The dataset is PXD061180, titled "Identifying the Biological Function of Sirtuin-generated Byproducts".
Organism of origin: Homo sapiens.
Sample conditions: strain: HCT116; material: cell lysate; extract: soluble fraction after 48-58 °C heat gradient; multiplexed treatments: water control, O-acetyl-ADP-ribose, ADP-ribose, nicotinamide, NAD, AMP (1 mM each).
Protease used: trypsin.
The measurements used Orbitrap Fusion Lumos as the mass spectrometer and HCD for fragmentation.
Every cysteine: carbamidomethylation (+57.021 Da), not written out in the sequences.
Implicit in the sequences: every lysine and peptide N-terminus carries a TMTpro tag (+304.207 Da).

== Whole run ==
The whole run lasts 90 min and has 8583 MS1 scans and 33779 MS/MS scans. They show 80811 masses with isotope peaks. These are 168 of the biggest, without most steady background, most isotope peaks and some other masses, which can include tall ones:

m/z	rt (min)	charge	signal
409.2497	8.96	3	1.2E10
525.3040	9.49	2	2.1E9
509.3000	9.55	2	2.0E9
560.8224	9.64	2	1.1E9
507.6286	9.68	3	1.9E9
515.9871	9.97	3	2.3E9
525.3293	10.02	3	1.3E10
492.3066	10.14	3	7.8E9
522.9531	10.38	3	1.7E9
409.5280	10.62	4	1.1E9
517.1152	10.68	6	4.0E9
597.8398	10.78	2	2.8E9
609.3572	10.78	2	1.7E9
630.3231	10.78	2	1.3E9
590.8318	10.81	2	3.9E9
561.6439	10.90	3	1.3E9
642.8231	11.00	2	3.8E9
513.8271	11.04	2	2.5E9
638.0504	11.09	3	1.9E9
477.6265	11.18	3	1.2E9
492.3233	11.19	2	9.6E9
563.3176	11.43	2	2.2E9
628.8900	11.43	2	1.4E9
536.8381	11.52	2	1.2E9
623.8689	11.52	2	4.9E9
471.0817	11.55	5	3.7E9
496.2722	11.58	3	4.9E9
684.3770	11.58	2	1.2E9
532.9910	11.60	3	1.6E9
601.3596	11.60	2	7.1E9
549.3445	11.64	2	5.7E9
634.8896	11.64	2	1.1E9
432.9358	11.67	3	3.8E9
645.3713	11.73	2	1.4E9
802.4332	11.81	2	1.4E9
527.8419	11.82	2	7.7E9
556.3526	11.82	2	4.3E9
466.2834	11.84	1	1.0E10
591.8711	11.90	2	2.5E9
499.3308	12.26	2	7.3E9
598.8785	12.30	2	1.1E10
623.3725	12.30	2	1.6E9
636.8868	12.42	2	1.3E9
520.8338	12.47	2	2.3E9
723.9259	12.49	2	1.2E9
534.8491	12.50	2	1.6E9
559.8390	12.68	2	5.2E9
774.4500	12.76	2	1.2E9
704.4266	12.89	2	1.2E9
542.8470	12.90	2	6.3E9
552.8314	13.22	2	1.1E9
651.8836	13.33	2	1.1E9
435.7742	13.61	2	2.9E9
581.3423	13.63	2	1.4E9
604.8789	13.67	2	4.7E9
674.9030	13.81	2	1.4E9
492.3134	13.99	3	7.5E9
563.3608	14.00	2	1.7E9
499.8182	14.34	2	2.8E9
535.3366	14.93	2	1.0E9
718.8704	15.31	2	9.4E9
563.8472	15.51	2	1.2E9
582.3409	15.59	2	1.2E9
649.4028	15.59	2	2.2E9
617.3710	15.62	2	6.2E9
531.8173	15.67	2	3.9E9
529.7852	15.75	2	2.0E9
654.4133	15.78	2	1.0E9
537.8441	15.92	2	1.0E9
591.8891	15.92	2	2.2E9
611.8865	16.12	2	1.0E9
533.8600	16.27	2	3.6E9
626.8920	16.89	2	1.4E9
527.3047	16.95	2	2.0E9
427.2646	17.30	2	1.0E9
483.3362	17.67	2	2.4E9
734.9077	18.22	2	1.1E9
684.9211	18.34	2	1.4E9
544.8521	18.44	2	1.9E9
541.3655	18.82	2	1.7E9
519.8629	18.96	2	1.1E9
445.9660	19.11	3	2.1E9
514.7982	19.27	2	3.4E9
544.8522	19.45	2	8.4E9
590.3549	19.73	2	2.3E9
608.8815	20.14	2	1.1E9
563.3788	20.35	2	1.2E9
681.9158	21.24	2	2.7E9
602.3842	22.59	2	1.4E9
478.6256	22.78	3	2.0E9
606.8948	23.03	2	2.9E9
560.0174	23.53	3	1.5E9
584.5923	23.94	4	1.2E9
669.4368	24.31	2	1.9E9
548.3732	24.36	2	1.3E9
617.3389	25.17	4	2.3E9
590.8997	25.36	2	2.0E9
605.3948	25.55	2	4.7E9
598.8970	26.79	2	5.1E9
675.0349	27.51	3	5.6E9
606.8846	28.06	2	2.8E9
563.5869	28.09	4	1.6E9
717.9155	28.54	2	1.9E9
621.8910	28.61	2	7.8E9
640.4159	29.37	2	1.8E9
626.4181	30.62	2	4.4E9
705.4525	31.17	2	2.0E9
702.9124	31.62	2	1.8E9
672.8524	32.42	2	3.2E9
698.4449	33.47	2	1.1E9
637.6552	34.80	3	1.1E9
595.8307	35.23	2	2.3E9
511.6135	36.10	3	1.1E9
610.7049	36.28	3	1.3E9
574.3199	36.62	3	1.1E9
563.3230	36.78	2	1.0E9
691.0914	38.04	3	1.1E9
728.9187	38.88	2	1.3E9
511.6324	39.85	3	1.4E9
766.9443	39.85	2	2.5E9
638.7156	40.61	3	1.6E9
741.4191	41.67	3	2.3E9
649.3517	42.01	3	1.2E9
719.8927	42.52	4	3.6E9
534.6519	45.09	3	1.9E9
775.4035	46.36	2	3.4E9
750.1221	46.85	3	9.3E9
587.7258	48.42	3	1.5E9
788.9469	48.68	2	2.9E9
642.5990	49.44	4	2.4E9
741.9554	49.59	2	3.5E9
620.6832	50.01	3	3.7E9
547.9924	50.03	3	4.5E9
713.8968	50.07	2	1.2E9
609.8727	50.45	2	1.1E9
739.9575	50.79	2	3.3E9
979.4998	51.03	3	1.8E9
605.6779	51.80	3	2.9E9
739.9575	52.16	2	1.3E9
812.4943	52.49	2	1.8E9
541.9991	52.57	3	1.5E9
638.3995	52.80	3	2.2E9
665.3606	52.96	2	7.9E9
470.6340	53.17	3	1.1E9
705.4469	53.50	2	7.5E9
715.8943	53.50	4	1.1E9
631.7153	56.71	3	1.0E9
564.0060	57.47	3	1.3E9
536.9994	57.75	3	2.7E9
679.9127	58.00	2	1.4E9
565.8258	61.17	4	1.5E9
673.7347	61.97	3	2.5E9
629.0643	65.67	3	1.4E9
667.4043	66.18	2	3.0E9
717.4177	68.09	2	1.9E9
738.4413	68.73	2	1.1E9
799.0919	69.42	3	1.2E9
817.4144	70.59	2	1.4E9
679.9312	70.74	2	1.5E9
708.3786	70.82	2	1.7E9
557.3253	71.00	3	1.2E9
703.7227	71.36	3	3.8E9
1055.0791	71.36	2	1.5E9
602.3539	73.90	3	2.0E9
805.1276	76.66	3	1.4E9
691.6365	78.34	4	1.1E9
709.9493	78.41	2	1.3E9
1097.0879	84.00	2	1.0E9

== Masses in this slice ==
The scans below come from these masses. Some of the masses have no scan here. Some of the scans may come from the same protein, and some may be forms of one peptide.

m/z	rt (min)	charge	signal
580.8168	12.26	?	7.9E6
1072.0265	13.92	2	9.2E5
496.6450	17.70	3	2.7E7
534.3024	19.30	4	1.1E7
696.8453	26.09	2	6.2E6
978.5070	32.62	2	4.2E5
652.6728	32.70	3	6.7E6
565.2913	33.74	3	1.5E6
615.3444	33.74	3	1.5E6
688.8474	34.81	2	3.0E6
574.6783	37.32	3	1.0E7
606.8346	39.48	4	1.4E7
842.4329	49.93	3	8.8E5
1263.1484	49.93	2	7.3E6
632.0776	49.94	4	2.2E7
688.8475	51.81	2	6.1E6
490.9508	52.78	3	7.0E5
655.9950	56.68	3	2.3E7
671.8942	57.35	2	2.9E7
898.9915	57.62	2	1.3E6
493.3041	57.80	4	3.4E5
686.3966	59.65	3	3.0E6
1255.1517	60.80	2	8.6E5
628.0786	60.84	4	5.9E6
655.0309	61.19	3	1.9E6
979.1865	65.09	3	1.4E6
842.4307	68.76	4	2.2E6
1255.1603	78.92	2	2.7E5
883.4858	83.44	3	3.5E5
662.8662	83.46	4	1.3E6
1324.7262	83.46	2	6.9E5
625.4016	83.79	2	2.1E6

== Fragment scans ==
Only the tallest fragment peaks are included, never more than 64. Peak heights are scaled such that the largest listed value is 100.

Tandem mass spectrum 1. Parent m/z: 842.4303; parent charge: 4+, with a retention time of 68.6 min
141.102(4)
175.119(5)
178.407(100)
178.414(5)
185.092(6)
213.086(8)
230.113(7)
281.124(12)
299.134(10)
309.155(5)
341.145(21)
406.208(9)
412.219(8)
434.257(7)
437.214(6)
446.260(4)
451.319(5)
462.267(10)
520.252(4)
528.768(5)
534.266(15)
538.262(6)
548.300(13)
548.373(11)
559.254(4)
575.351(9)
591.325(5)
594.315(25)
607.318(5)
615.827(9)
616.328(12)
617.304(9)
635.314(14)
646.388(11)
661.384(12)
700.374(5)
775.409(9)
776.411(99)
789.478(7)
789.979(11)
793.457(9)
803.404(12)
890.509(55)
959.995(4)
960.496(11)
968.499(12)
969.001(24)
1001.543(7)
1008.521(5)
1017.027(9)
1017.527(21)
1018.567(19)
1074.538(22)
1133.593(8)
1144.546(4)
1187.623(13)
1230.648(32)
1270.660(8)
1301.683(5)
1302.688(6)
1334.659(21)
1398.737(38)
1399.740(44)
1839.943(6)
First choice: ENLDPSNLM(ox)PPPNQTPAPDQPFALSTVR, probability 0.99
Source protein: Holocytochrome c-type synthase (HCCS, P53701)
Annotated peaks:
y1+: 175.12
y4+: 462.27
y5+: 575.35
y6+: 646.39
y7+: 793.46
y8+: 890.51
y9+: 1018.57
y10+: 1133.59
y11+: 1230.65
y11++: 615.83
y12+: 1301.68
y13+: 1398.74
y18++: 968.50
y19++: 1017.03
b1+: 434.26
b2+: 548.30
b3+: 661.38
b4+: 776.41
b6+: 960.50
b7+: 1074.54
b8+: 1187.62
b9+: 1334.66
y9-NH3+: 1001.54
y11-NH3++: 607.32
y18-NH3++: 960.00
y19-NH3++: 1008.52
b9-CH4SO+: 1270.66
internal-PS: 185.09
internal-DP: 213.09
internal-QT: 230.11
internal-PSN-H2O: 281.12
internal-PSN: 299.13
internal-PPN: 309.16
internal-PDQ: 341.15
internal-PPPN: 406.21
internal-PSNL: 412.22
internal-PPNQ: 437.21
internal-PPPNQ: 534.27
internal-PPNQT: 538.26
internal-PSNLM(ox): 559.25
internal-PPPNQT: 635.31
y11++ 13C: 616.33
y18++ 13C: 969.00
y12+ 13C: 1302.69
y13+ 13C: 1399.74

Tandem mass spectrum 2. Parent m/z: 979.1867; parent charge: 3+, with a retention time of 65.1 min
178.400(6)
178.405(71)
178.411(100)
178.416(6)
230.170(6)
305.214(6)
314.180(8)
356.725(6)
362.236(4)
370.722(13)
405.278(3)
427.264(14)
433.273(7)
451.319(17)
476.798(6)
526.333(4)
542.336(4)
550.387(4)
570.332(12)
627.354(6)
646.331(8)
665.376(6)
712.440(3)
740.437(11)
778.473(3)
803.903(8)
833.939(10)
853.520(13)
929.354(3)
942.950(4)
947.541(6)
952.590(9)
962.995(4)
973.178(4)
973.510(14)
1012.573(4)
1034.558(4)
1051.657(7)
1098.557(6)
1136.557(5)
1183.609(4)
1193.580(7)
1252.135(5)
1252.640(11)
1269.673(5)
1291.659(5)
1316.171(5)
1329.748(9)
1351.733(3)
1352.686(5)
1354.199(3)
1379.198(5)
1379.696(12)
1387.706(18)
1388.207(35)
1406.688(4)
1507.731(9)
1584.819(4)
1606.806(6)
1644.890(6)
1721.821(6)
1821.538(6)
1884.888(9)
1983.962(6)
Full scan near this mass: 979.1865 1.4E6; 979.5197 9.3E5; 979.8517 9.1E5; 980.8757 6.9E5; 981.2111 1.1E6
First choice: GAHGIIVVYDVTDQESFNNVK with a sodium ion in place of a proton (+21.982 Da) (unlocalised), probability 0.90
Source protein: Ras-related protein Rab-1A (RAB1A, P62820)
Annotated peaks:
y1+: 451.32
y2+: 550.39
y4+: 778.47
y6+: 1012.57
y8+: 1291.66
y8++: 646.33
y9+: 1406.69
y10+: 1507.73
y11+: 1606.81
y11++: 803.90
y12+: 1721.82
y13+: 1884.89
y13++: 942.95
y14+: 1983.96
y16++: 1098.56
y18++: 1183.61
y19++: 1252.14
b1+: 362.24
b2+: 433.27
b3+: 570.33
b4+: 627.35
b4++: 314.18
b5+: 740.44
b5++: 370.72
b6+: 853.52
b6++: 427.26
b7+: 952.59
b7++: 476.80
b8+: 1051.66
b8++: 526.33
b10+: 1329.75
b10++: 665.38
b13+: 1644.89
b18++: 1136.56
b19++: 1193.58
a2+: 405.28
a3+: 542.34
a5+: 712.44
prec-H2O+++: 973.18
prec-NH3+++: 973.51
tag ion: 305.21
y19++ 13C: 1252.64

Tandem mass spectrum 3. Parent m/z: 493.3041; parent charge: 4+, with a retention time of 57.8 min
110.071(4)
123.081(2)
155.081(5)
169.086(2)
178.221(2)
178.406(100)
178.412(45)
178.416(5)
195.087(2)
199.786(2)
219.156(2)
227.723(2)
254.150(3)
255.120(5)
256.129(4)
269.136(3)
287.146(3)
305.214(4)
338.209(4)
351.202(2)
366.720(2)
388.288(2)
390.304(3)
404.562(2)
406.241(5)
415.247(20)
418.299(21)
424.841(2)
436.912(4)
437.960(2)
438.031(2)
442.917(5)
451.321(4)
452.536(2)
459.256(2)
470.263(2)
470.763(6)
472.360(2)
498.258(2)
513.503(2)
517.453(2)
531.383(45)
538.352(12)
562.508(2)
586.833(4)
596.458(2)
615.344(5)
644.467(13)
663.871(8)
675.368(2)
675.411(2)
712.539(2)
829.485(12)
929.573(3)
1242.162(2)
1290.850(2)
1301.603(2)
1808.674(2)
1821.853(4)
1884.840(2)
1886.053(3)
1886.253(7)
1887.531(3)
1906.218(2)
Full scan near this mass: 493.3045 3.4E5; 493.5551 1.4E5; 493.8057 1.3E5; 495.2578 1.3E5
First choice: ILIPGTLEPGHSK, probability 0.99
Source protein: Myeloid cell surface antigen CD33 (CD33, P20138)
Annotated peaks:
y1+: 451.32
y2+: 538.35
y3+: 675.41
y3++: 338.21
y4++: 366.72
y5+: 829.49
y5++: 415.25
y8++: 586.83
y9++: 615.34
y10++: 663.87
y10+++: 442.92
b1+: 418.30
b2+: 531.38
b3+: 644.47
y5-H2O++: 406.24
y6-H2O++: 470.76
a1+: 390.30
internal-PG: 155.08
internal-GH: 195.09
internal-PGT: 256.13
internal-PGTLE: 498.26
H immonium: 110.07
tag ion: 305.21

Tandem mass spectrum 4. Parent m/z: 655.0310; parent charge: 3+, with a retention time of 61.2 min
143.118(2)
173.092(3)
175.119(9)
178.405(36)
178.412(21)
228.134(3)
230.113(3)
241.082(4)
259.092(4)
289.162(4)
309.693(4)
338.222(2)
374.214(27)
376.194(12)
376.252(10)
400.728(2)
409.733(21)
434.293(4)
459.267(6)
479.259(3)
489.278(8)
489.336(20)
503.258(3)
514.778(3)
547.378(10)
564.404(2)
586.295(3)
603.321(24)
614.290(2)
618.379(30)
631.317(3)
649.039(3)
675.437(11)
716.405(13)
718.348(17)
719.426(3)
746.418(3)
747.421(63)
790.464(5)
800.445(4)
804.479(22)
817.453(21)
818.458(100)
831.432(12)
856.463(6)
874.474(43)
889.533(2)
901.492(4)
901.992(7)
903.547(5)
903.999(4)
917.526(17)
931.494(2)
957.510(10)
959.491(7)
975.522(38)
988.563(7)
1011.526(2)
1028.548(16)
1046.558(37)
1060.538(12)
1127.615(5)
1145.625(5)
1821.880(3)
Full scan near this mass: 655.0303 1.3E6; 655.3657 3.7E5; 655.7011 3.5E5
First choice: ALEEAVATGTLNLSNR, probability 0.99
Source protein: Leucine-rich repeat and calponin homology domain-containing protein 4 (LRCH4, O75427)
Annotated peaks:
y1+: 175.12
y2+: 289.16
y3+: 376.19
y4+: 489.28
y5+: 603.32
y6+: 716.41
y7+: 817.45
y8+: 874.47
y9+: 975.52
y10+: 1046.56
y11+: 1145.63
b1+: 376.25
b2+: 489.34
b3+: 618.38
b4+: 747.42
b5+: 818.46
b6+: 917.53
b7+: 988.56
y5-NH3+: 586.30
y8-H2O+: 856.46
y9-H2O+: 957.51
y9-H2O++: 479.26
y10-H2O+: 1028.55
y10-H2O++: 514.78
y11-H2O+: 1127.62
b5-H2O+: 800.45
a4+: 719.43
a5+: 790.46
a6+: 889.53
internal-AT: 173.09
internal-LN: 228.13
internal-ATG: 230.11
internal-EE-H2O: 241.08
internal-EE: 259.09

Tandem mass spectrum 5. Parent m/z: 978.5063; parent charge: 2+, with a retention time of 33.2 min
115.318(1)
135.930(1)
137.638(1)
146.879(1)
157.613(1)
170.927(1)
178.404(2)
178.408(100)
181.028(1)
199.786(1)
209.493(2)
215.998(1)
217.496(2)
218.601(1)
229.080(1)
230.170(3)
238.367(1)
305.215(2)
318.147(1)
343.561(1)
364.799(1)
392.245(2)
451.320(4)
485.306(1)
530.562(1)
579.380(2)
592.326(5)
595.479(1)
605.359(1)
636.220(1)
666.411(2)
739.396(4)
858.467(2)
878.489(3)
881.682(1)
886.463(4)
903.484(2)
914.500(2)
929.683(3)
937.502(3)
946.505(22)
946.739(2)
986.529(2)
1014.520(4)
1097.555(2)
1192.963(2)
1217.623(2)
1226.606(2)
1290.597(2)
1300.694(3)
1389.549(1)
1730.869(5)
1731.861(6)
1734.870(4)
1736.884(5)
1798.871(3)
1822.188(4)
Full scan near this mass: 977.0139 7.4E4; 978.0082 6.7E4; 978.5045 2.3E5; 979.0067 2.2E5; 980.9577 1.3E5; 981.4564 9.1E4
First choice: SAEFFQM(ox)ESQK, probability 0.90
Source protein: Cullin-3 (CUL3, Q13618)
Annotated peaks:
y1+: 451.32
y2+: 579.38
y3+: 666.41
y7+: 1217.62
b1+: 392.25
b3+: 592.33
b4+: 739.40
b5+: 886.46
b6+: 1014.52
b8+: 1290.60
y5-CH4SO+: 878.49
y8-CH4SO+: 1300.69
b7-CH4SO+: 1097.56
b8-CH4SO+: 1226.61
a5+: 858.47
a6+: 986.53
prec-CH4SO++: 946.51
tag ion: 305.22

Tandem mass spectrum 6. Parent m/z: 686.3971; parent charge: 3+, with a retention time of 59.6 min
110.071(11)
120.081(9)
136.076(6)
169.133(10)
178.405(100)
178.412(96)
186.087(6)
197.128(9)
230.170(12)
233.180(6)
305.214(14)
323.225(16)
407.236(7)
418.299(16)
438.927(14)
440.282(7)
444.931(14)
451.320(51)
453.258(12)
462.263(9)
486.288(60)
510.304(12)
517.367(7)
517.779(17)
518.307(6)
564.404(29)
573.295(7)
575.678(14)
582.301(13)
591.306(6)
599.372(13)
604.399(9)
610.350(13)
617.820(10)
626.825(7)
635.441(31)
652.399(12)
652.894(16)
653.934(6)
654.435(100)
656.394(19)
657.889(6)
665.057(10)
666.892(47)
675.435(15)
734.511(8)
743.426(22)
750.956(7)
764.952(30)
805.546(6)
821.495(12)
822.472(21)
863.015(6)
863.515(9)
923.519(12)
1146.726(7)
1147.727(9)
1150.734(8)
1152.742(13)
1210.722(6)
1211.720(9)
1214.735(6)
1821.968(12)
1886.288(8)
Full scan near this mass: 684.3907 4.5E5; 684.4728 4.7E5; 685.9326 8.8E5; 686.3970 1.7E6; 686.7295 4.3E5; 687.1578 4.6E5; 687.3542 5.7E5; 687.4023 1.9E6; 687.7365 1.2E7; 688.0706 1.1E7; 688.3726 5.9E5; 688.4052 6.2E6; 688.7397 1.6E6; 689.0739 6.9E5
First choice: no reliable match

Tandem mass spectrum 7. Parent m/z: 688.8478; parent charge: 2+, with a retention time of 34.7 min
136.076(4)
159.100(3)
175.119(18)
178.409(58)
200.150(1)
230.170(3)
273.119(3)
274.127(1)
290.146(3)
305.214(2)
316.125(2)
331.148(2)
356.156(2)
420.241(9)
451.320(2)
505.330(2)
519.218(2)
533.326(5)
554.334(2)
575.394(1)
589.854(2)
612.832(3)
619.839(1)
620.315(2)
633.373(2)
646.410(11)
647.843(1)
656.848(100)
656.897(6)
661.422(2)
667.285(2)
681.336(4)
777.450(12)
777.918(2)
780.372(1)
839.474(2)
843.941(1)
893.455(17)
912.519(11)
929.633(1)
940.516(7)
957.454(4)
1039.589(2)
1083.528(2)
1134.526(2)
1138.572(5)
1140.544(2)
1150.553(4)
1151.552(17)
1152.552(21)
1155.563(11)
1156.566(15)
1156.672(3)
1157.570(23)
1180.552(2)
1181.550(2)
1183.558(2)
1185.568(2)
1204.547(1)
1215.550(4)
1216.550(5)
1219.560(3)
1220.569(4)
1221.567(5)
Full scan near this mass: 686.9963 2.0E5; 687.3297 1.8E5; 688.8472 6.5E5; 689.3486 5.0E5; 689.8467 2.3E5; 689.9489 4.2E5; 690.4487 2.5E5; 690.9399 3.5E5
First choice: DILMYM(ox)DR, probability 0.99
Source protein: Cullin-3 (CUL3, Q13618)
Annotated peaks:
y1+: 175.12
y2+: 290.15
y7+: 957.45
b1+: 420.24
b2+: 533.33
b3+: 646.41
b4+: 777.45
b5+: 940.52
y2-NH3+: 273.12
y5-CH4SO+: 667.29
y6-CH4SO+: 780.37
y7-CH4SO+: 893.46
b7-CH4SO+: 1138.57
a2+: 505.33
a5+: 912.52
prec-CH4SO++: 656.85
Y immonium: 136.08
tag ion: 305.21

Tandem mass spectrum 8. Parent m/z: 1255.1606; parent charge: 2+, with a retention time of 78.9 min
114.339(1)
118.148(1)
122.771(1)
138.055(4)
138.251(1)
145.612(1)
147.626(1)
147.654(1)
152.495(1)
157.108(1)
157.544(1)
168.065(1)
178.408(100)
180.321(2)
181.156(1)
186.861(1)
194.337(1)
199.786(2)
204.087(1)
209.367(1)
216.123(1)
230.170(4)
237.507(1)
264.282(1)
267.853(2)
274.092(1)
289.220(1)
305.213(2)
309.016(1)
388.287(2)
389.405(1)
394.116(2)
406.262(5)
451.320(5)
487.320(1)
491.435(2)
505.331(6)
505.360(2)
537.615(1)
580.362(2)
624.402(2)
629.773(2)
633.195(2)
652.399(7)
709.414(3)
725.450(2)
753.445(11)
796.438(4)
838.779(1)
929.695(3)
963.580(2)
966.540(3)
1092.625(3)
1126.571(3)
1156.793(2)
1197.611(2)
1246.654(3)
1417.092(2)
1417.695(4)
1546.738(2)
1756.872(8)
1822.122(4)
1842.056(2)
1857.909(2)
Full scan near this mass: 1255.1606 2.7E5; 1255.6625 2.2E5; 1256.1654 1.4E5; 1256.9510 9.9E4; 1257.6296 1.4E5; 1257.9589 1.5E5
First choice: TVFTPLEYGACGLSEEK, probability 0.99
Source protein: Thioredoxin reductase 1, cytoplasmic (TXNRD1, Q16881)
Annotated peaks:
y1+: 451.32
y2+: 580.36
y4+: 796.44
y6+: 966.54
y7+: 1126.57
y8+: 1197.61
y10+: 1417.70
y11+: 1546.74
y13+: 1756.87
y14+: 1857.91
b1+: 406.26
b2+: 505.33
b3+: 652.40
b4+: 753.45
b6+: 963.58
b7+: 1092.63
b2-H2O+: 487.32
a3+: 624.40
a4+: 725.45
prec-NH3++: 1246.65
tag ion: 305.21

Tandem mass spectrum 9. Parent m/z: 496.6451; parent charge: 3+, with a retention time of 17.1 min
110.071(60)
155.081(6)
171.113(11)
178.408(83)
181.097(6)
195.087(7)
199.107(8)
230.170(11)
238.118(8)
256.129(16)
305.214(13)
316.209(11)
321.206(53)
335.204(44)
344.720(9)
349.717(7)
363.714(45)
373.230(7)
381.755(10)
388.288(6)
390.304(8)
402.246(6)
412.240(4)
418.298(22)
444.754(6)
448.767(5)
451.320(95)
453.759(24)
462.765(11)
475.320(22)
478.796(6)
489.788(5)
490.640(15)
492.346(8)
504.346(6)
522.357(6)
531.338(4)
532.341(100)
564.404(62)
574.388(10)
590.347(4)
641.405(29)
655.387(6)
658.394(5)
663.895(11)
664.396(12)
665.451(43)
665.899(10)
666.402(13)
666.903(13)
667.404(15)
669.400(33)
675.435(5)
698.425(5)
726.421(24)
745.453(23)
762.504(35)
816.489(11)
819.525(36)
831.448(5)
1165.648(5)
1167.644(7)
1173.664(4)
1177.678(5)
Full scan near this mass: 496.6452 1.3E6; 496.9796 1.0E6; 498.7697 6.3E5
First choice: IGGHGPTLK, probability 0.99
Source protein: Thioredoxin reductase 1, cytoplasmic (TXNRD1, Q16881)
Annotated peaks:
y1+: 451.32
y2+: 564.40
y3+: 665.45
y4+: 762.50
y4++: 381.76
y5+: 819.53
y6++: 478.80
b1+: 418.30
b2+: 475.32
b3+: 532.34
b4+: 669.40
b4++: 335.20
b5+: 726.42
b5++: 363.71
b6++: 412.24
b7++: 462.77
b7-H2O++: 453.76
a1+: 390.30
a3+: 504.35
a4+: 641.41
a5+: 698.43
prec-H2O+++: 490.64
internal-GP: 155.08
internal-PT-CO: 171.11
internal-PT-H2O: 181.10
internal-GH: 195.09
internal-PT: 199.11
internal-GPT-H2O: 238.12
internal-GPT: 256.13
H immonium: 110.07
tag ion: 305.21

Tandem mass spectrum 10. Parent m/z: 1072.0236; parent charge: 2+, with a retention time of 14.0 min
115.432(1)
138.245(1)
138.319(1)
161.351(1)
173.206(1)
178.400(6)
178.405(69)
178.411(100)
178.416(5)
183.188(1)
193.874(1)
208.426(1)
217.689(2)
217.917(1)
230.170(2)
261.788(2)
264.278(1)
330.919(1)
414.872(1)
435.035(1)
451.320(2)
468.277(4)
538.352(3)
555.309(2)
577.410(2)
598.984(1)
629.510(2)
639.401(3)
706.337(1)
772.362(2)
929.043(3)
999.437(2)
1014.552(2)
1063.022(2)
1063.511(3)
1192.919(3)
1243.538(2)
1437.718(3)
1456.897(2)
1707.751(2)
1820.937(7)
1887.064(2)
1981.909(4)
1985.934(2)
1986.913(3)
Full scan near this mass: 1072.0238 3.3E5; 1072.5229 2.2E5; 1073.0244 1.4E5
First choice: YSGCGGNENNFTSK, probability 0.90
Source protein: Tissue factor pathway inhibitor (TFPI, P10646)
Annotated peaks:
y1+: 451.32
y2+: 538.35
y3+: 639.40
y6+: 1014.55
b1+: 468.28
b2+: 555.31
b4+: 772.36
b9+: 1243.54
prec-H2O++: 1063.02
prec-NH3++: 1063.51

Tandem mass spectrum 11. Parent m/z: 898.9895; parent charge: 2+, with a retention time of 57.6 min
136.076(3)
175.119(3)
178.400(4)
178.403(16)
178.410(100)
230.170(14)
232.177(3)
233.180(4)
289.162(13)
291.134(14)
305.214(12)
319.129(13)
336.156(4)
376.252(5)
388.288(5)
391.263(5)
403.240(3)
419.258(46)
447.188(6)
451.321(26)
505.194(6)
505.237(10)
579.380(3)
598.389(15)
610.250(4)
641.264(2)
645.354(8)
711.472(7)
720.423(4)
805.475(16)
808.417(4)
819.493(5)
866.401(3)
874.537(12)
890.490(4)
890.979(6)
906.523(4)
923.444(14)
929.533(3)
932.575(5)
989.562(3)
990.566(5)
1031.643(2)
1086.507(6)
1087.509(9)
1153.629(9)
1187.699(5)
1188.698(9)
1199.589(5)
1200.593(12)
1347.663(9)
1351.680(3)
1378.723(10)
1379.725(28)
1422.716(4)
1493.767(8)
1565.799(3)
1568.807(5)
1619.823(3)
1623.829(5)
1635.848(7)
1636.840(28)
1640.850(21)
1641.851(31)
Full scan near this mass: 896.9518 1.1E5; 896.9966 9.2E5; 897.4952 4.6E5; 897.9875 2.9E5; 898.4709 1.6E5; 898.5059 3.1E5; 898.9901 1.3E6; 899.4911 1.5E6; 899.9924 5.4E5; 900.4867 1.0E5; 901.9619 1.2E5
First choice: NPEYDYLFK, probability 0.99
Source protein: Ras-related protein Rab-1A (RAB1A, P62820) (or a close relative)
Annotated peaks:
y1+: 451.32
y2+: 598.39
y3+: 711.47
y4+: 874.54
y5+: 989.56
y8+: 1378.72
b1+: 419.26
b3+: 645.35
b4+: 808.42
b5+: 923.44
b6+: 1086.51
b7+: 1199.59
a1+: 391.26
internal-PEYD: 505.19
Y immonium: 136.08
tag ion: 305.21

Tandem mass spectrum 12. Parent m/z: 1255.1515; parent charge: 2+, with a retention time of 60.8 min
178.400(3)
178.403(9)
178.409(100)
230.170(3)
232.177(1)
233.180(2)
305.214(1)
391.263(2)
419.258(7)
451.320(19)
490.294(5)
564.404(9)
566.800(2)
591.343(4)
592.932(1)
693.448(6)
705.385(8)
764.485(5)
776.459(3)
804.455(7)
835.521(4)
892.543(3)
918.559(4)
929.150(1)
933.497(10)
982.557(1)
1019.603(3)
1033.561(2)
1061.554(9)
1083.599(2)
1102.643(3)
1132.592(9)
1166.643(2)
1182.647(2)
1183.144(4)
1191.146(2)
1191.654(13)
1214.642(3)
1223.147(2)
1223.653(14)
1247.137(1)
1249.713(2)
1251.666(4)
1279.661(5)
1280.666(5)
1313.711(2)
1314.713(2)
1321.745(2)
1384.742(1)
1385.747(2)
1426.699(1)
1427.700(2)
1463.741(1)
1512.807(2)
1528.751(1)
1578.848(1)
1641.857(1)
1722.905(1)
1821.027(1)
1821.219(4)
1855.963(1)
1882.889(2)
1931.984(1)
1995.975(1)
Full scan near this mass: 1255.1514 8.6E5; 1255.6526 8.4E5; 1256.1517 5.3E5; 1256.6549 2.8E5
First choice: NATNVEQSFMTM(ox)AAEIK, probability 0.99
Source protein: Ras-related protein Rab-1A (RAB1A, P62820)
Annotated peaks:
y1+: 451.32
y2+: 564.40
y3+: 693.45
y4+: 764.49
y5+: 835.52
y6+: 982.56
y7+: 1083.60
y8+: 1214.64
b1+: 419.26
b2+: 490.29
b3+: 591.34
b4+: 705.39
b5+: 804.46
b6+: 933.50
b7+: 1061.55
b10+: 1426.70
y6-CH4SO+: 918.56
y7-CH4SO+: 1019.60
y10-CH4SO+: 1384.74
y11-CH4SO+: 1512.81
y12-CH4SO+: 1641.86
a1+: 391.26
a5+: 776.46
a7+: 1033.56
prec-CH4SO++: 1223.15
tag ion: 305.21
b10+ 13C: 1427.70

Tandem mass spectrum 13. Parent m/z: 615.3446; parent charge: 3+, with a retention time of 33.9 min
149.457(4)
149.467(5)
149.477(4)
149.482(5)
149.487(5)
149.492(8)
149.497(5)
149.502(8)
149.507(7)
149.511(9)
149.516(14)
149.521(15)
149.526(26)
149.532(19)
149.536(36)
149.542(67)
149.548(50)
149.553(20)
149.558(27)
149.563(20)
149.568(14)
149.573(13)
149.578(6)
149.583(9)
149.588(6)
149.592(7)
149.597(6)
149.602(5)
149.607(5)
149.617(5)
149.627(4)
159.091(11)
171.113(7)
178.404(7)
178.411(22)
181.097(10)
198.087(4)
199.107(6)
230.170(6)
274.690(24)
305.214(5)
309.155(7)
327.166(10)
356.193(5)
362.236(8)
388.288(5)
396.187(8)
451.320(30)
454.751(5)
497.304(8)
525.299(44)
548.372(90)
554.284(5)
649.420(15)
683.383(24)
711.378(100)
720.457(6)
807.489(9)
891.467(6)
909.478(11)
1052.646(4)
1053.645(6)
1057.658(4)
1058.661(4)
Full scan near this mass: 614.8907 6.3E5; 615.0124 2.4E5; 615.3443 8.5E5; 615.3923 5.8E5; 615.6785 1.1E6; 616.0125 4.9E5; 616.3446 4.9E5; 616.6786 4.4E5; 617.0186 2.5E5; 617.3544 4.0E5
First choice: GYWPTQSATPK, probability 0.99
Source protein: Cullin-3 (CUL3, Q13618)
Annotated peaks:
y1+: 451.32
y2+: 548.37
y2++: 274.69
y3+: 649.42
y4+: 720.46
y5+: 807.49
b1+: 362.24
b2+: 525.30
b3+: 711.38
b5+: 909.48
b5-H2O+: 891.47
a2+: 497.30
a3+: 683.38
internal-PT-CO: 171.11
internal-PT-H2O: 181.10
internal-PT: 199.11
internal-PTQ-H2O: 309.16
internal-PTQ: 327.17
W immonium: 159.09
tag ion: 305.21

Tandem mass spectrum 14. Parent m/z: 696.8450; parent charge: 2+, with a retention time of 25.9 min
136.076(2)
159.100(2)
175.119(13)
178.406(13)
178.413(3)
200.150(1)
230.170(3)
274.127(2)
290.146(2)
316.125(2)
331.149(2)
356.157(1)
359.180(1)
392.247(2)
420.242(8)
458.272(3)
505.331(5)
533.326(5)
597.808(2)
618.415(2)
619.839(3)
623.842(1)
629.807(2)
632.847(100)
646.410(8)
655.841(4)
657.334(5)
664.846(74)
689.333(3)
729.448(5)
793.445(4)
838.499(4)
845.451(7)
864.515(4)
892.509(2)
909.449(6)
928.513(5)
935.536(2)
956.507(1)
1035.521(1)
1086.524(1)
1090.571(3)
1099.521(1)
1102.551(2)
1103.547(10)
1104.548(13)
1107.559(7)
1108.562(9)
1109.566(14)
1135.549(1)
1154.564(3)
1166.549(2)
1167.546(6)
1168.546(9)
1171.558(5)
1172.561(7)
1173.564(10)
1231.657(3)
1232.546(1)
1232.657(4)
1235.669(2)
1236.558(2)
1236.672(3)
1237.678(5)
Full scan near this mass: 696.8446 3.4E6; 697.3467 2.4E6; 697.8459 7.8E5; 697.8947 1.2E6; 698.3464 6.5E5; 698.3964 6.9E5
Against scan 7, the neutral mass is about 15.99 Da heavier. Shared peaks include scan 7's b1+, b2+, b3+, y1+ and y2+. Moved by the same mass: scan 7's b4+ to 793.45, b5+ to 956.51.
First choice: DILM(ox)YM(ox)DR, probability 0.90
Source protein: Cullin-3 (CUL3, Q13618)
Annotated peaks:
y1+: 175.12
y2+: 290.15
b1+: 420.24
b2+: 533.33
b3+: 646.41
b4+: 793.45
b5+: 956.51
b6+: 1103.55
y7-CH4SO+: 909.45
b4-CH4SO+: 729.45
b5-CH4SO+: 892.51
a1+: 392.25
a2+: 505.33
a3+: 618.42
a5+: 928.51
prec-CH4SO++: 664.85
Y immonium: 136.08
b6+ 13C: 1104.55

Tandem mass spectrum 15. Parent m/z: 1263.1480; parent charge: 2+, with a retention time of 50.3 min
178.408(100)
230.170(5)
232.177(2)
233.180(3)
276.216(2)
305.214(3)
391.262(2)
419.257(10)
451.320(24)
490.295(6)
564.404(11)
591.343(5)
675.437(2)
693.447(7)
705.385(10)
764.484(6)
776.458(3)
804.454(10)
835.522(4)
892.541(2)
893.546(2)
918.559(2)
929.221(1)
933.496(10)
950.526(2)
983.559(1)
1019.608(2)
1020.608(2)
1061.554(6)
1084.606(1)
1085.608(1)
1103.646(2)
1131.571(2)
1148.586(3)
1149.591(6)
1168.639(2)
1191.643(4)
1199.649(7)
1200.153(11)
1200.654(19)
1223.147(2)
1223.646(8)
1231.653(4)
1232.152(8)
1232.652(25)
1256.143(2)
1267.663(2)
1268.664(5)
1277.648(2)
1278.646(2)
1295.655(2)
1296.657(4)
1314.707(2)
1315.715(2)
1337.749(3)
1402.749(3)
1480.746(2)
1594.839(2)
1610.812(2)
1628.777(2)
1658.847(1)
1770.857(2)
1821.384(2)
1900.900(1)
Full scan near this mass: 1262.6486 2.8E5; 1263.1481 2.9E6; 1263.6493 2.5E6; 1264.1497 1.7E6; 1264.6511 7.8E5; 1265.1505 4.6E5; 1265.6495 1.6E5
Compared with scan 12, this peptide measures about 15.99 Da heavier. Shared peaks include that scan's b5+, b6+, b7+, y1+, y2+, y3+, y4+ and y5+.
First choice: NATNVEQSFM(ox)TM(ox)AAEIK, probability 0.99
Source protein: Ras-related protein Rab-1A (RAB1A, P62820)
Annotated peaks:
y1+: 451.32
y2+: 564.40
y3+: 693.45
y4+: 764.48
y5+: 835.52
b1+: 419.26
b2+: 490.30
b3+: 591.34
b4+: 705.39
b5+: 804.45
b6+: 933.50
b7+: 1061.55
b8+: 1148.59
b9+: 1295.66
y3-H2O+: 675.44
y6-CH4SO+: 918.56
y7-CH4SO+: 1019.61
b8-NH3+: 1131.57
b9-H2O+: 1277.65
a1+: 391.26
a5+: 776.46
a9+: 1267.66
tag ion: 305.21
y7-CH4SO+ 13C: 1020.61
b9-H2O+ 13C: 1278.65
b9+ 13C: 1296.66

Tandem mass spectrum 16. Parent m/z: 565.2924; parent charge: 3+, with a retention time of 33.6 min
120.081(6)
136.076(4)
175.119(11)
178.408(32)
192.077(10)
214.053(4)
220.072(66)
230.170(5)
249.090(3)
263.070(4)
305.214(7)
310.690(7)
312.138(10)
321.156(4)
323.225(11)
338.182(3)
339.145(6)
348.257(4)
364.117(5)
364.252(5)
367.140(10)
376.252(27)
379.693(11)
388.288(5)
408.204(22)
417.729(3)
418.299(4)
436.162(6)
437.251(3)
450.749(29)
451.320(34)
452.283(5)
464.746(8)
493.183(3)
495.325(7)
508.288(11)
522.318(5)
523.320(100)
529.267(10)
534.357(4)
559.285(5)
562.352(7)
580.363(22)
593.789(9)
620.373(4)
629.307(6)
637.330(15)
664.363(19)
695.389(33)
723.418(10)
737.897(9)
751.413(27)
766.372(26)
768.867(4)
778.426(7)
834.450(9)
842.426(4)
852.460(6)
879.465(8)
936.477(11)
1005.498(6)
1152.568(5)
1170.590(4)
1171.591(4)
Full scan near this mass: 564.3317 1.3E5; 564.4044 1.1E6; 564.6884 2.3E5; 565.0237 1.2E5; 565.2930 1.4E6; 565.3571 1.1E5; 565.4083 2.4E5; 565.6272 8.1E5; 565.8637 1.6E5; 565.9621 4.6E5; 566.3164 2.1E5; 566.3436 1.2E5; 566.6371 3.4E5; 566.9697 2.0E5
First choice: AFPMTM(ox)DEK, probability 0.90
Source protein: Cullin-3 (CUL3, Q13618)
Annotated peaks:
y1+: 451.32
y2+: 580.36
y3+: 695.39
y4+: 842.43
b1+: 376.25
b2+: 523.32
b3+: 620.37
b4+: 751.41
b5+: 852.46
y2-H2O+: 562.35
y4-CH4SO+: 778.43
b5-H2O+: 834.45
a1+: 348.26
a2+: 495.33
a4+: 723.42
internal-TM(ox)D: 364.12
F immonium: 120.08
tag ion: 305.21

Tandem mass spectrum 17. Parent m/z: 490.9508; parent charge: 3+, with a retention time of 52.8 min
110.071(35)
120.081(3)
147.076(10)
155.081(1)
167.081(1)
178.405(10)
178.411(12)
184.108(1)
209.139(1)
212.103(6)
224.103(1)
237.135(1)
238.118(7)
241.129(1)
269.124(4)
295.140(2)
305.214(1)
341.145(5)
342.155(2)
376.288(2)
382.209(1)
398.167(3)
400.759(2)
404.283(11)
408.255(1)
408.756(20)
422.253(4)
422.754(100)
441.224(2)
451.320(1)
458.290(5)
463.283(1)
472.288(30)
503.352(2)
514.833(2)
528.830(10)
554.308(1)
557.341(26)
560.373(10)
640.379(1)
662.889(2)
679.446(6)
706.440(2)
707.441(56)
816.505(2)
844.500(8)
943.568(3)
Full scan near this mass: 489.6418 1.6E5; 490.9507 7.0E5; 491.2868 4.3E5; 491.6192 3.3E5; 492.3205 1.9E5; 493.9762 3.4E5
First choice: VVGFHVLGPNAG, probability 0.99
Source protein: Thioredoxin reductase 1, cytoplasmic (TXNRD1, Q16881)
Annotated peaks:
y2+: 147.08
b1+: 404.28
b2+: 503.35
b3+: 560.37
b4+: 707.44
b5+: 844.50
b5++: 422.75
b6+: 943.57
b6++: 472.29
b7++: 528.83
b8++: 557.34
b10++: 662.89
y4-NH3+: 341.15
y5-NH3+: 398.17
b6-H2O++: 463.28
a1+: 376.29
a4+: 679.45
a5+: 816.51
internal-GP: 155.08
internal-PN-CO: 184.11
internal-HV-CO: 209.14
internal-PN: 212.10
internal-HV: 237.14
internal-GPN: 269.12
internal-GFH: 342.16
internal-LGPN: 382.21
internal-VGFH: 441.22
H immonium: 110.07
F immonium: 120.08
tag ion: 305.21

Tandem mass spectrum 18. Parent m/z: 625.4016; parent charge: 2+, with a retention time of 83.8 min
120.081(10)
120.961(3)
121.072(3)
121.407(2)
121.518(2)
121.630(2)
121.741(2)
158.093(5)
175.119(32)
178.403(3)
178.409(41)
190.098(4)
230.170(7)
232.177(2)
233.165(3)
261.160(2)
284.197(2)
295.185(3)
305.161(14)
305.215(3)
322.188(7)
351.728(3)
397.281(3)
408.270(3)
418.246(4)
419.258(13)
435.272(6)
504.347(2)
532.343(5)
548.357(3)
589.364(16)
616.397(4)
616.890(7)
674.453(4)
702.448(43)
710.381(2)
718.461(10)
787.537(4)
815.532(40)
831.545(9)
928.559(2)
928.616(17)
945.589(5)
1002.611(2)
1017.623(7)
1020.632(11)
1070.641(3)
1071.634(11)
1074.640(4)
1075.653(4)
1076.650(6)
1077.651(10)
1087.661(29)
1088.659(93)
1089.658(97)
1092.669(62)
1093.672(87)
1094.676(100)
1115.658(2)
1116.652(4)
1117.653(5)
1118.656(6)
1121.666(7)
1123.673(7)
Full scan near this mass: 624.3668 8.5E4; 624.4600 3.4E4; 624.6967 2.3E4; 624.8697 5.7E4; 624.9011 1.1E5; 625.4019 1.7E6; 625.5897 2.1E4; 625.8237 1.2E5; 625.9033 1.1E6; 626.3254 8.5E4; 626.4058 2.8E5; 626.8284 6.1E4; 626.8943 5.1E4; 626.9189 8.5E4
First choice: NLGLIIFR, probability 0.99
Source protein: Cullin-3 (CUL3, Q13618)
Annotated peaks:
y1+: 175.12
y2+: 322.19
y3+: 435.27
y4+: 548.36
y6+: 718.46
y7+: 831.55
b1+: 419.26
b2+: 532.34
b3+: 589.36
b4+: 702.45
b5+: 815.53
b6+: 928.62
y1-NH3+: 158.09
y2-NH3+: 305.16
y3-NH3+: 418.25
a2+: 504.35
a4+: 674.45
a5+: 787.54
prec-H2O++: 616.40
prec-NH3++: 616.89
internal-LGL: 284.20
internal-LGLI: 397.28
F immonium: 120.08
tag ion: 305.22

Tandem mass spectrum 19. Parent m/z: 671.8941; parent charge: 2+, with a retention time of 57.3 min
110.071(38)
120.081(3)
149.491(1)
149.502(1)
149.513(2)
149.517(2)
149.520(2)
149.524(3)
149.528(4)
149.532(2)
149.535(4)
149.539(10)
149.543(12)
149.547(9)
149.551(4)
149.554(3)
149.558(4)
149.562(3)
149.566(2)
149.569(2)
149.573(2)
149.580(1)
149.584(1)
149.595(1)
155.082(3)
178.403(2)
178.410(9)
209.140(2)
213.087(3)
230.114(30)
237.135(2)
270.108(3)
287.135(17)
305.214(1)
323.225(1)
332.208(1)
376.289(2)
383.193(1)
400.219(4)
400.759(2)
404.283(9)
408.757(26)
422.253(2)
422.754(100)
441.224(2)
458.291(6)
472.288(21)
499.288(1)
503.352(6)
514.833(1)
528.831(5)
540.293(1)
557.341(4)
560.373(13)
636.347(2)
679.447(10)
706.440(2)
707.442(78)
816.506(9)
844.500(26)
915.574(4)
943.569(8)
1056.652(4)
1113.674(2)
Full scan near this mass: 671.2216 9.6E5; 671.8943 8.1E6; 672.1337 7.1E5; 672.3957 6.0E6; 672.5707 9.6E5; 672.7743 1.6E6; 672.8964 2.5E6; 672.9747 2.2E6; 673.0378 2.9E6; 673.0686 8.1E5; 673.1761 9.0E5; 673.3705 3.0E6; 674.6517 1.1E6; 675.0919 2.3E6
Relative to scan 17, the neutral mass is about 128.06 Da lighter. Recurring here: scan 17's b3+, b4+, b5+, b5++, b6+, b6++, b7++ and b8++.
First choice: VVGFHVLGPN, probability 0.99
Source protein: Thioredoxin reductase 1, cytoplasmic (TXNRD1, Q16881)
Annotated peaks:
y2+: 230.11
y3+: 287.14
y4+: 400.22
y5+: 499.29
y6+: 636.35
b1+: 404.28
b2+: 503.35
b3+: 560.37
b4+: 707.44
b5+: 844.50
b5++: 422.75
b6+: 943.57
b6++: 472.29
b7+: 1056.65
b7++: 528.83
b8+: 1113.67
b8++: 557.34
y2-NH3+: 213.09
y3-NH3+: 270.11
y4-NH3+: 383.19
a1+: 376.29
a4+: 679.45
a5+: 816.51
a6+: 915.57
internal-GP: 155.08
internal-HV-CO: 209.14
internal-HV: 237.14
internal-VGFH: 441.22
H immonium: 110.07
F immonium: 120.08
tag ion: 305.21

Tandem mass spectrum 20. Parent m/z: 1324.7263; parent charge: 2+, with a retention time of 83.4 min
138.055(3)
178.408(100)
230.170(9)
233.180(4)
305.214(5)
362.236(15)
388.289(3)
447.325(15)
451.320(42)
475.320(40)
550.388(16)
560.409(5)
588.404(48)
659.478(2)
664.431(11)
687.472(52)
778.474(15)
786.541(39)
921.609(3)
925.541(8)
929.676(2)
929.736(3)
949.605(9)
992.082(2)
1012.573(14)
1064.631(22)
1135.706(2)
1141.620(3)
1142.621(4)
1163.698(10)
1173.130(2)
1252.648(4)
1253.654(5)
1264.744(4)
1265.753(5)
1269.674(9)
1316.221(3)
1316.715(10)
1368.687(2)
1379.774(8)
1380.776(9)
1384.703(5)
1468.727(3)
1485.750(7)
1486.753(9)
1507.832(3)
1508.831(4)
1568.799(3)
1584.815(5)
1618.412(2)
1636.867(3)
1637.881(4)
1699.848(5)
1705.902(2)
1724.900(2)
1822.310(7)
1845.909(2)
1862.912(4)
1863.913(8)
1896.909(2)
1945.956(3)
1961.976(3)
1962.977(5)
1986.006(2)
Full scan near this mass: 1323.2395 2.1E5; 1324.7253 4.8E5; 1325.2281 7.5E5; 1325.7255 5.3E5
Against scan 2, the neutral mass is about 287.10 Da lighter. Recurring here: scan 2's b1+, y1+, y2+, y4+ and y6+.
First choice: GIIVVYDVTDQESFNNVK, probability 0.99
Source protein: Ras-related protein Rab-1A (RAB1A, P62820)
Annotated peaks:
y1+: 451.32
y2+: 550.39
y3+: 664.43
y4+: 778.47
y5+: 925.54
y6+: 1012.57
y7+: 1141.62
y8+: 1269.67
y9+: 1384.70
y10+: 1485.75
y11+: 1584.82
y12+: 1699.85
y13+: 1862.91
y14+: 1961.98
b1+: 362.24
b2+: 475.32
b3+: 588.40
b4+: 687.47
b5+: 786.54
b6+: 949.61
b7+: 1064.63
b8+: 1163.70
b9+: 1264.74
b10+: 1379.77
b11+: 1507.83
b12+: 1636.87
y8-NH3+: 1252.65
y10-NH3+: 1468.73
b13-H2O+: 1705.90
a2+: 447.33
a3+: 560.41
a4+: 659.48
a6+: 921.61
a8+: 1135.71
prec-NH3++: 1316.22
tag ion: 305.21
y7+ 13C: 1142.62
y8-NH3+ 13C: 1253.65
b9+ 13C: 1265.75
b10+ 13C: 1380.78
y10+ 13C: 1486.75
b11+ 13C: 1508.83
b12+ 13C: 1637.88
y14+ 13C: 1962.98

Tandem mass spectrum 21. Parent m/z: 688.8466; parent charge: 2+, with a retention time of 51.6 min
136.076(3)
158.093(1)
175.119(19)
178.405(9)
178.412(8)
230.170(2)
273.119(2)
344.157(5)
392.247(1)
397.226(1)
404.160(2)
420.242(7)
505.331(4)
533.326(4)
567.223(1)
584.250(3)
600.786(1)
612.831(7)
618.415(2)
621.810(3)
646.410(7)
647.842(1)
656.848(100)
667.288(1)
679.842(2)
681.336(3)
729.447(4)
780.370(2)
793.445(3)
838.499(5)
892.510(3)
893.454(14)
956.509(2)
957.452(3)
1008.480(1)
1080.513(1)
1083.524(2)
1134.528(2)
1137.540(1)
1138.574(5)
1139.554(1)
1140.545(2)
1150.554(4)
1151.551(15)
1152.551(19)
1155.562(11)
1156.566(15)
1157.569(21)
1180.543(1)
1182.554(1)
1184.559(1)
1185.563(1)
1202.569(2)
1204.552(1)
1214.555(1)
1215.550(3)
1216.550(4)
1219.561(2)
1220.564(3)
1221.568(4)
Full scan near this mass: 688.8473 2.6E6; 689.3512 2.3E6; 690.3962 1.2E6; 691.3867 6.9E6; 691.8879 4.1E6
Same precursor as scan 7, but 17 min later. A modification may sit on another residue here, which would move the fragments between the two sites. The peaks in common include that scan's b1+, b2+, b3+, y1+ and y7+.
First choice: DILM(ox)YMDR, probability 0.99
Source protein: Cullin-3 (CUL3, Q13618)
Annotated peaks:
y1+: 175.12
y4+: 584.25
y7+: 957.45
b1+: 420.24
b2+: 533.33
b3+: 646.41
b4+: 793.45
b5+: 956.51
b7+: 1202.57
y1-NH3+: 158.09
y2-NH3+: 273.12
y3-NH3+: 404.16
y4-NH3+: 567.22
y5-CH4SO+: 667.29
y6-CH4SO+: 780.37
y7-CH4SO+: 893.45
b4-CH4SO+: 729.45
b5-CH4SO+: 892.51
b7-CH4SO+: 1138.57
b7-H2O+: 1184.56
a1+: 392.25
a2+: 505.33
a3+: 618.42
prec-CH4SO++: 656.85
prec-H2O++: 679.84
Y immonium: 136.08
b7-H2O+ 13C: 1185.56

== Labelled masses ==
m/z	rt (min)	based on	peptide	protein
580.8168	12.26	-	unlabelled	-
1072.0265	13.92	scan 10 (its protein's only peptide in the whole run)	YSGCGGNENNFTSK	TFPI (rests on one peptide)
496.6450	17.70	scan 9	IGGHGPTLK	TXNRD1
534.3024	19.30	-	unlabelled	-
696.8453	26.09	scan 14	DILM(ox)YM(ox)DR	CUL3
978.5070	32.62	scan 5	SAEFFQM(ox)ESQK	CUL3
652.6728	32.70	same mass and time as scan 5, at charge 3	SAEFFQM(ox)ESQK	CUL3
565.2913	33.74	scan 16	AFPMTM(ox)DEK	CUL3
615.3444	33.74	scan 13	GYWPTQSATPK	CUL3
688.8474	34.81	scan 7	DILMYM(ox)DR	CUL3
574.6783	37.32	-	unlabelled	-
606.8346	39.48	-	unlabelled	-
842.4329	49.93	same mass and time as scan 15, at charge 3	NATNVEQSFM(ox)TM(ox)AAEIK	RAB1A
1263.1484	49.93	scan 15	NATNVEQSFM(ox)TM(ox)AAEIK	RAB1A
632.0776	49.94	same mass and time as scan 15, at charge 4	NATNVEQSFM(ox)TM(ox)AAEIK	RAB1A
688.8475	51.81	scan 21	DILM(ox)YMDR	CUL3
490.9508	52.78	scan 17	VVGFHVLGPNAG	TXNRD1
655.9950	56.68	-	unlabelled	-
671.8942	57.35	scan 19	VVGFHVLGPN	TXNRD1
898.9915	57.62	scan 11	NPEYDYLFK	RAB1A (or a close relative)
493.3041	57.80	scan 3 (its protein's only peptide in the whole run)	ILIPGTLEPGHSK	CD33 (rests on one peptide)
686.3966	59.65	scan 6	unlabelled	-
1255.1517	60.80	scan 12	NATNVEQSFMTM(ox)AAEIK	RAB1A
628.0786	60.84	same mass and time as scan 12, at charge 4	NATNVEQSFMTM(ox)AAEIK	RAB1A
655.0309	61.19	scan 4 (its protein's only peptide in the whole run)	ALEEAVATGTLNLSNR	LRCH4 (rests on one peptide)
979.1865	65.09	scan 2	GAHGIIVVYDVTDQESFNNVK + a sodium ion in place of a proton (+21.982 Da) (site open)	RAB1A
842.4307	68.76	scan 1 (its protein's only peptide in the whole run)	ENLDPSNLM(ox)PPPNQTPAPDQPFALSTVR	HCCS (rests on one peptide)
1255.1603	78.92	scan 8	TVFTPLEYGACGLSEEK	TXNRD1
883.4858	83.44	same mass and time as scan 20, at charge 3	GIIVVYDVTDQESFNNVK	RAB1A
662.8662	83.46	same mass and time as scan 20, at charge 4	GIIVVYDVTDQESFNNVK	RAB1A
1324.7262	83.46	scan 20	GIIVVYDVTDQESFNNVK	RAB1A
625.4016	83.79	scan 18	NLGLIIFR	CUL3

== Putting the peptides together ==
- Scans 2, 11, 12, 15 and 20: 4 peptides of Ras-related protein Rab-1A (RAB1A, P62820). These scans cover residues 5-13, 83-103 and 157-173 of its 205 residues. 1 of the peptides could also come from a close relative.
- Scans 5, 7, 13, 14, 16, 18 and 21: 5 peptides of Cullin-3 (CUL3, Q13618). These scans cover residues 20-28, 121-128, 141-148, 213-223 and 511-521 of its 768 residues.
- Scans 8, 9, 17 and 19: 4 peptides of Thioredoxin reductase 1, cytoplasmic (TXNRD1, Q16881). These scans cover residues 130-138, 523-539 and 585-596 of its 649 residues.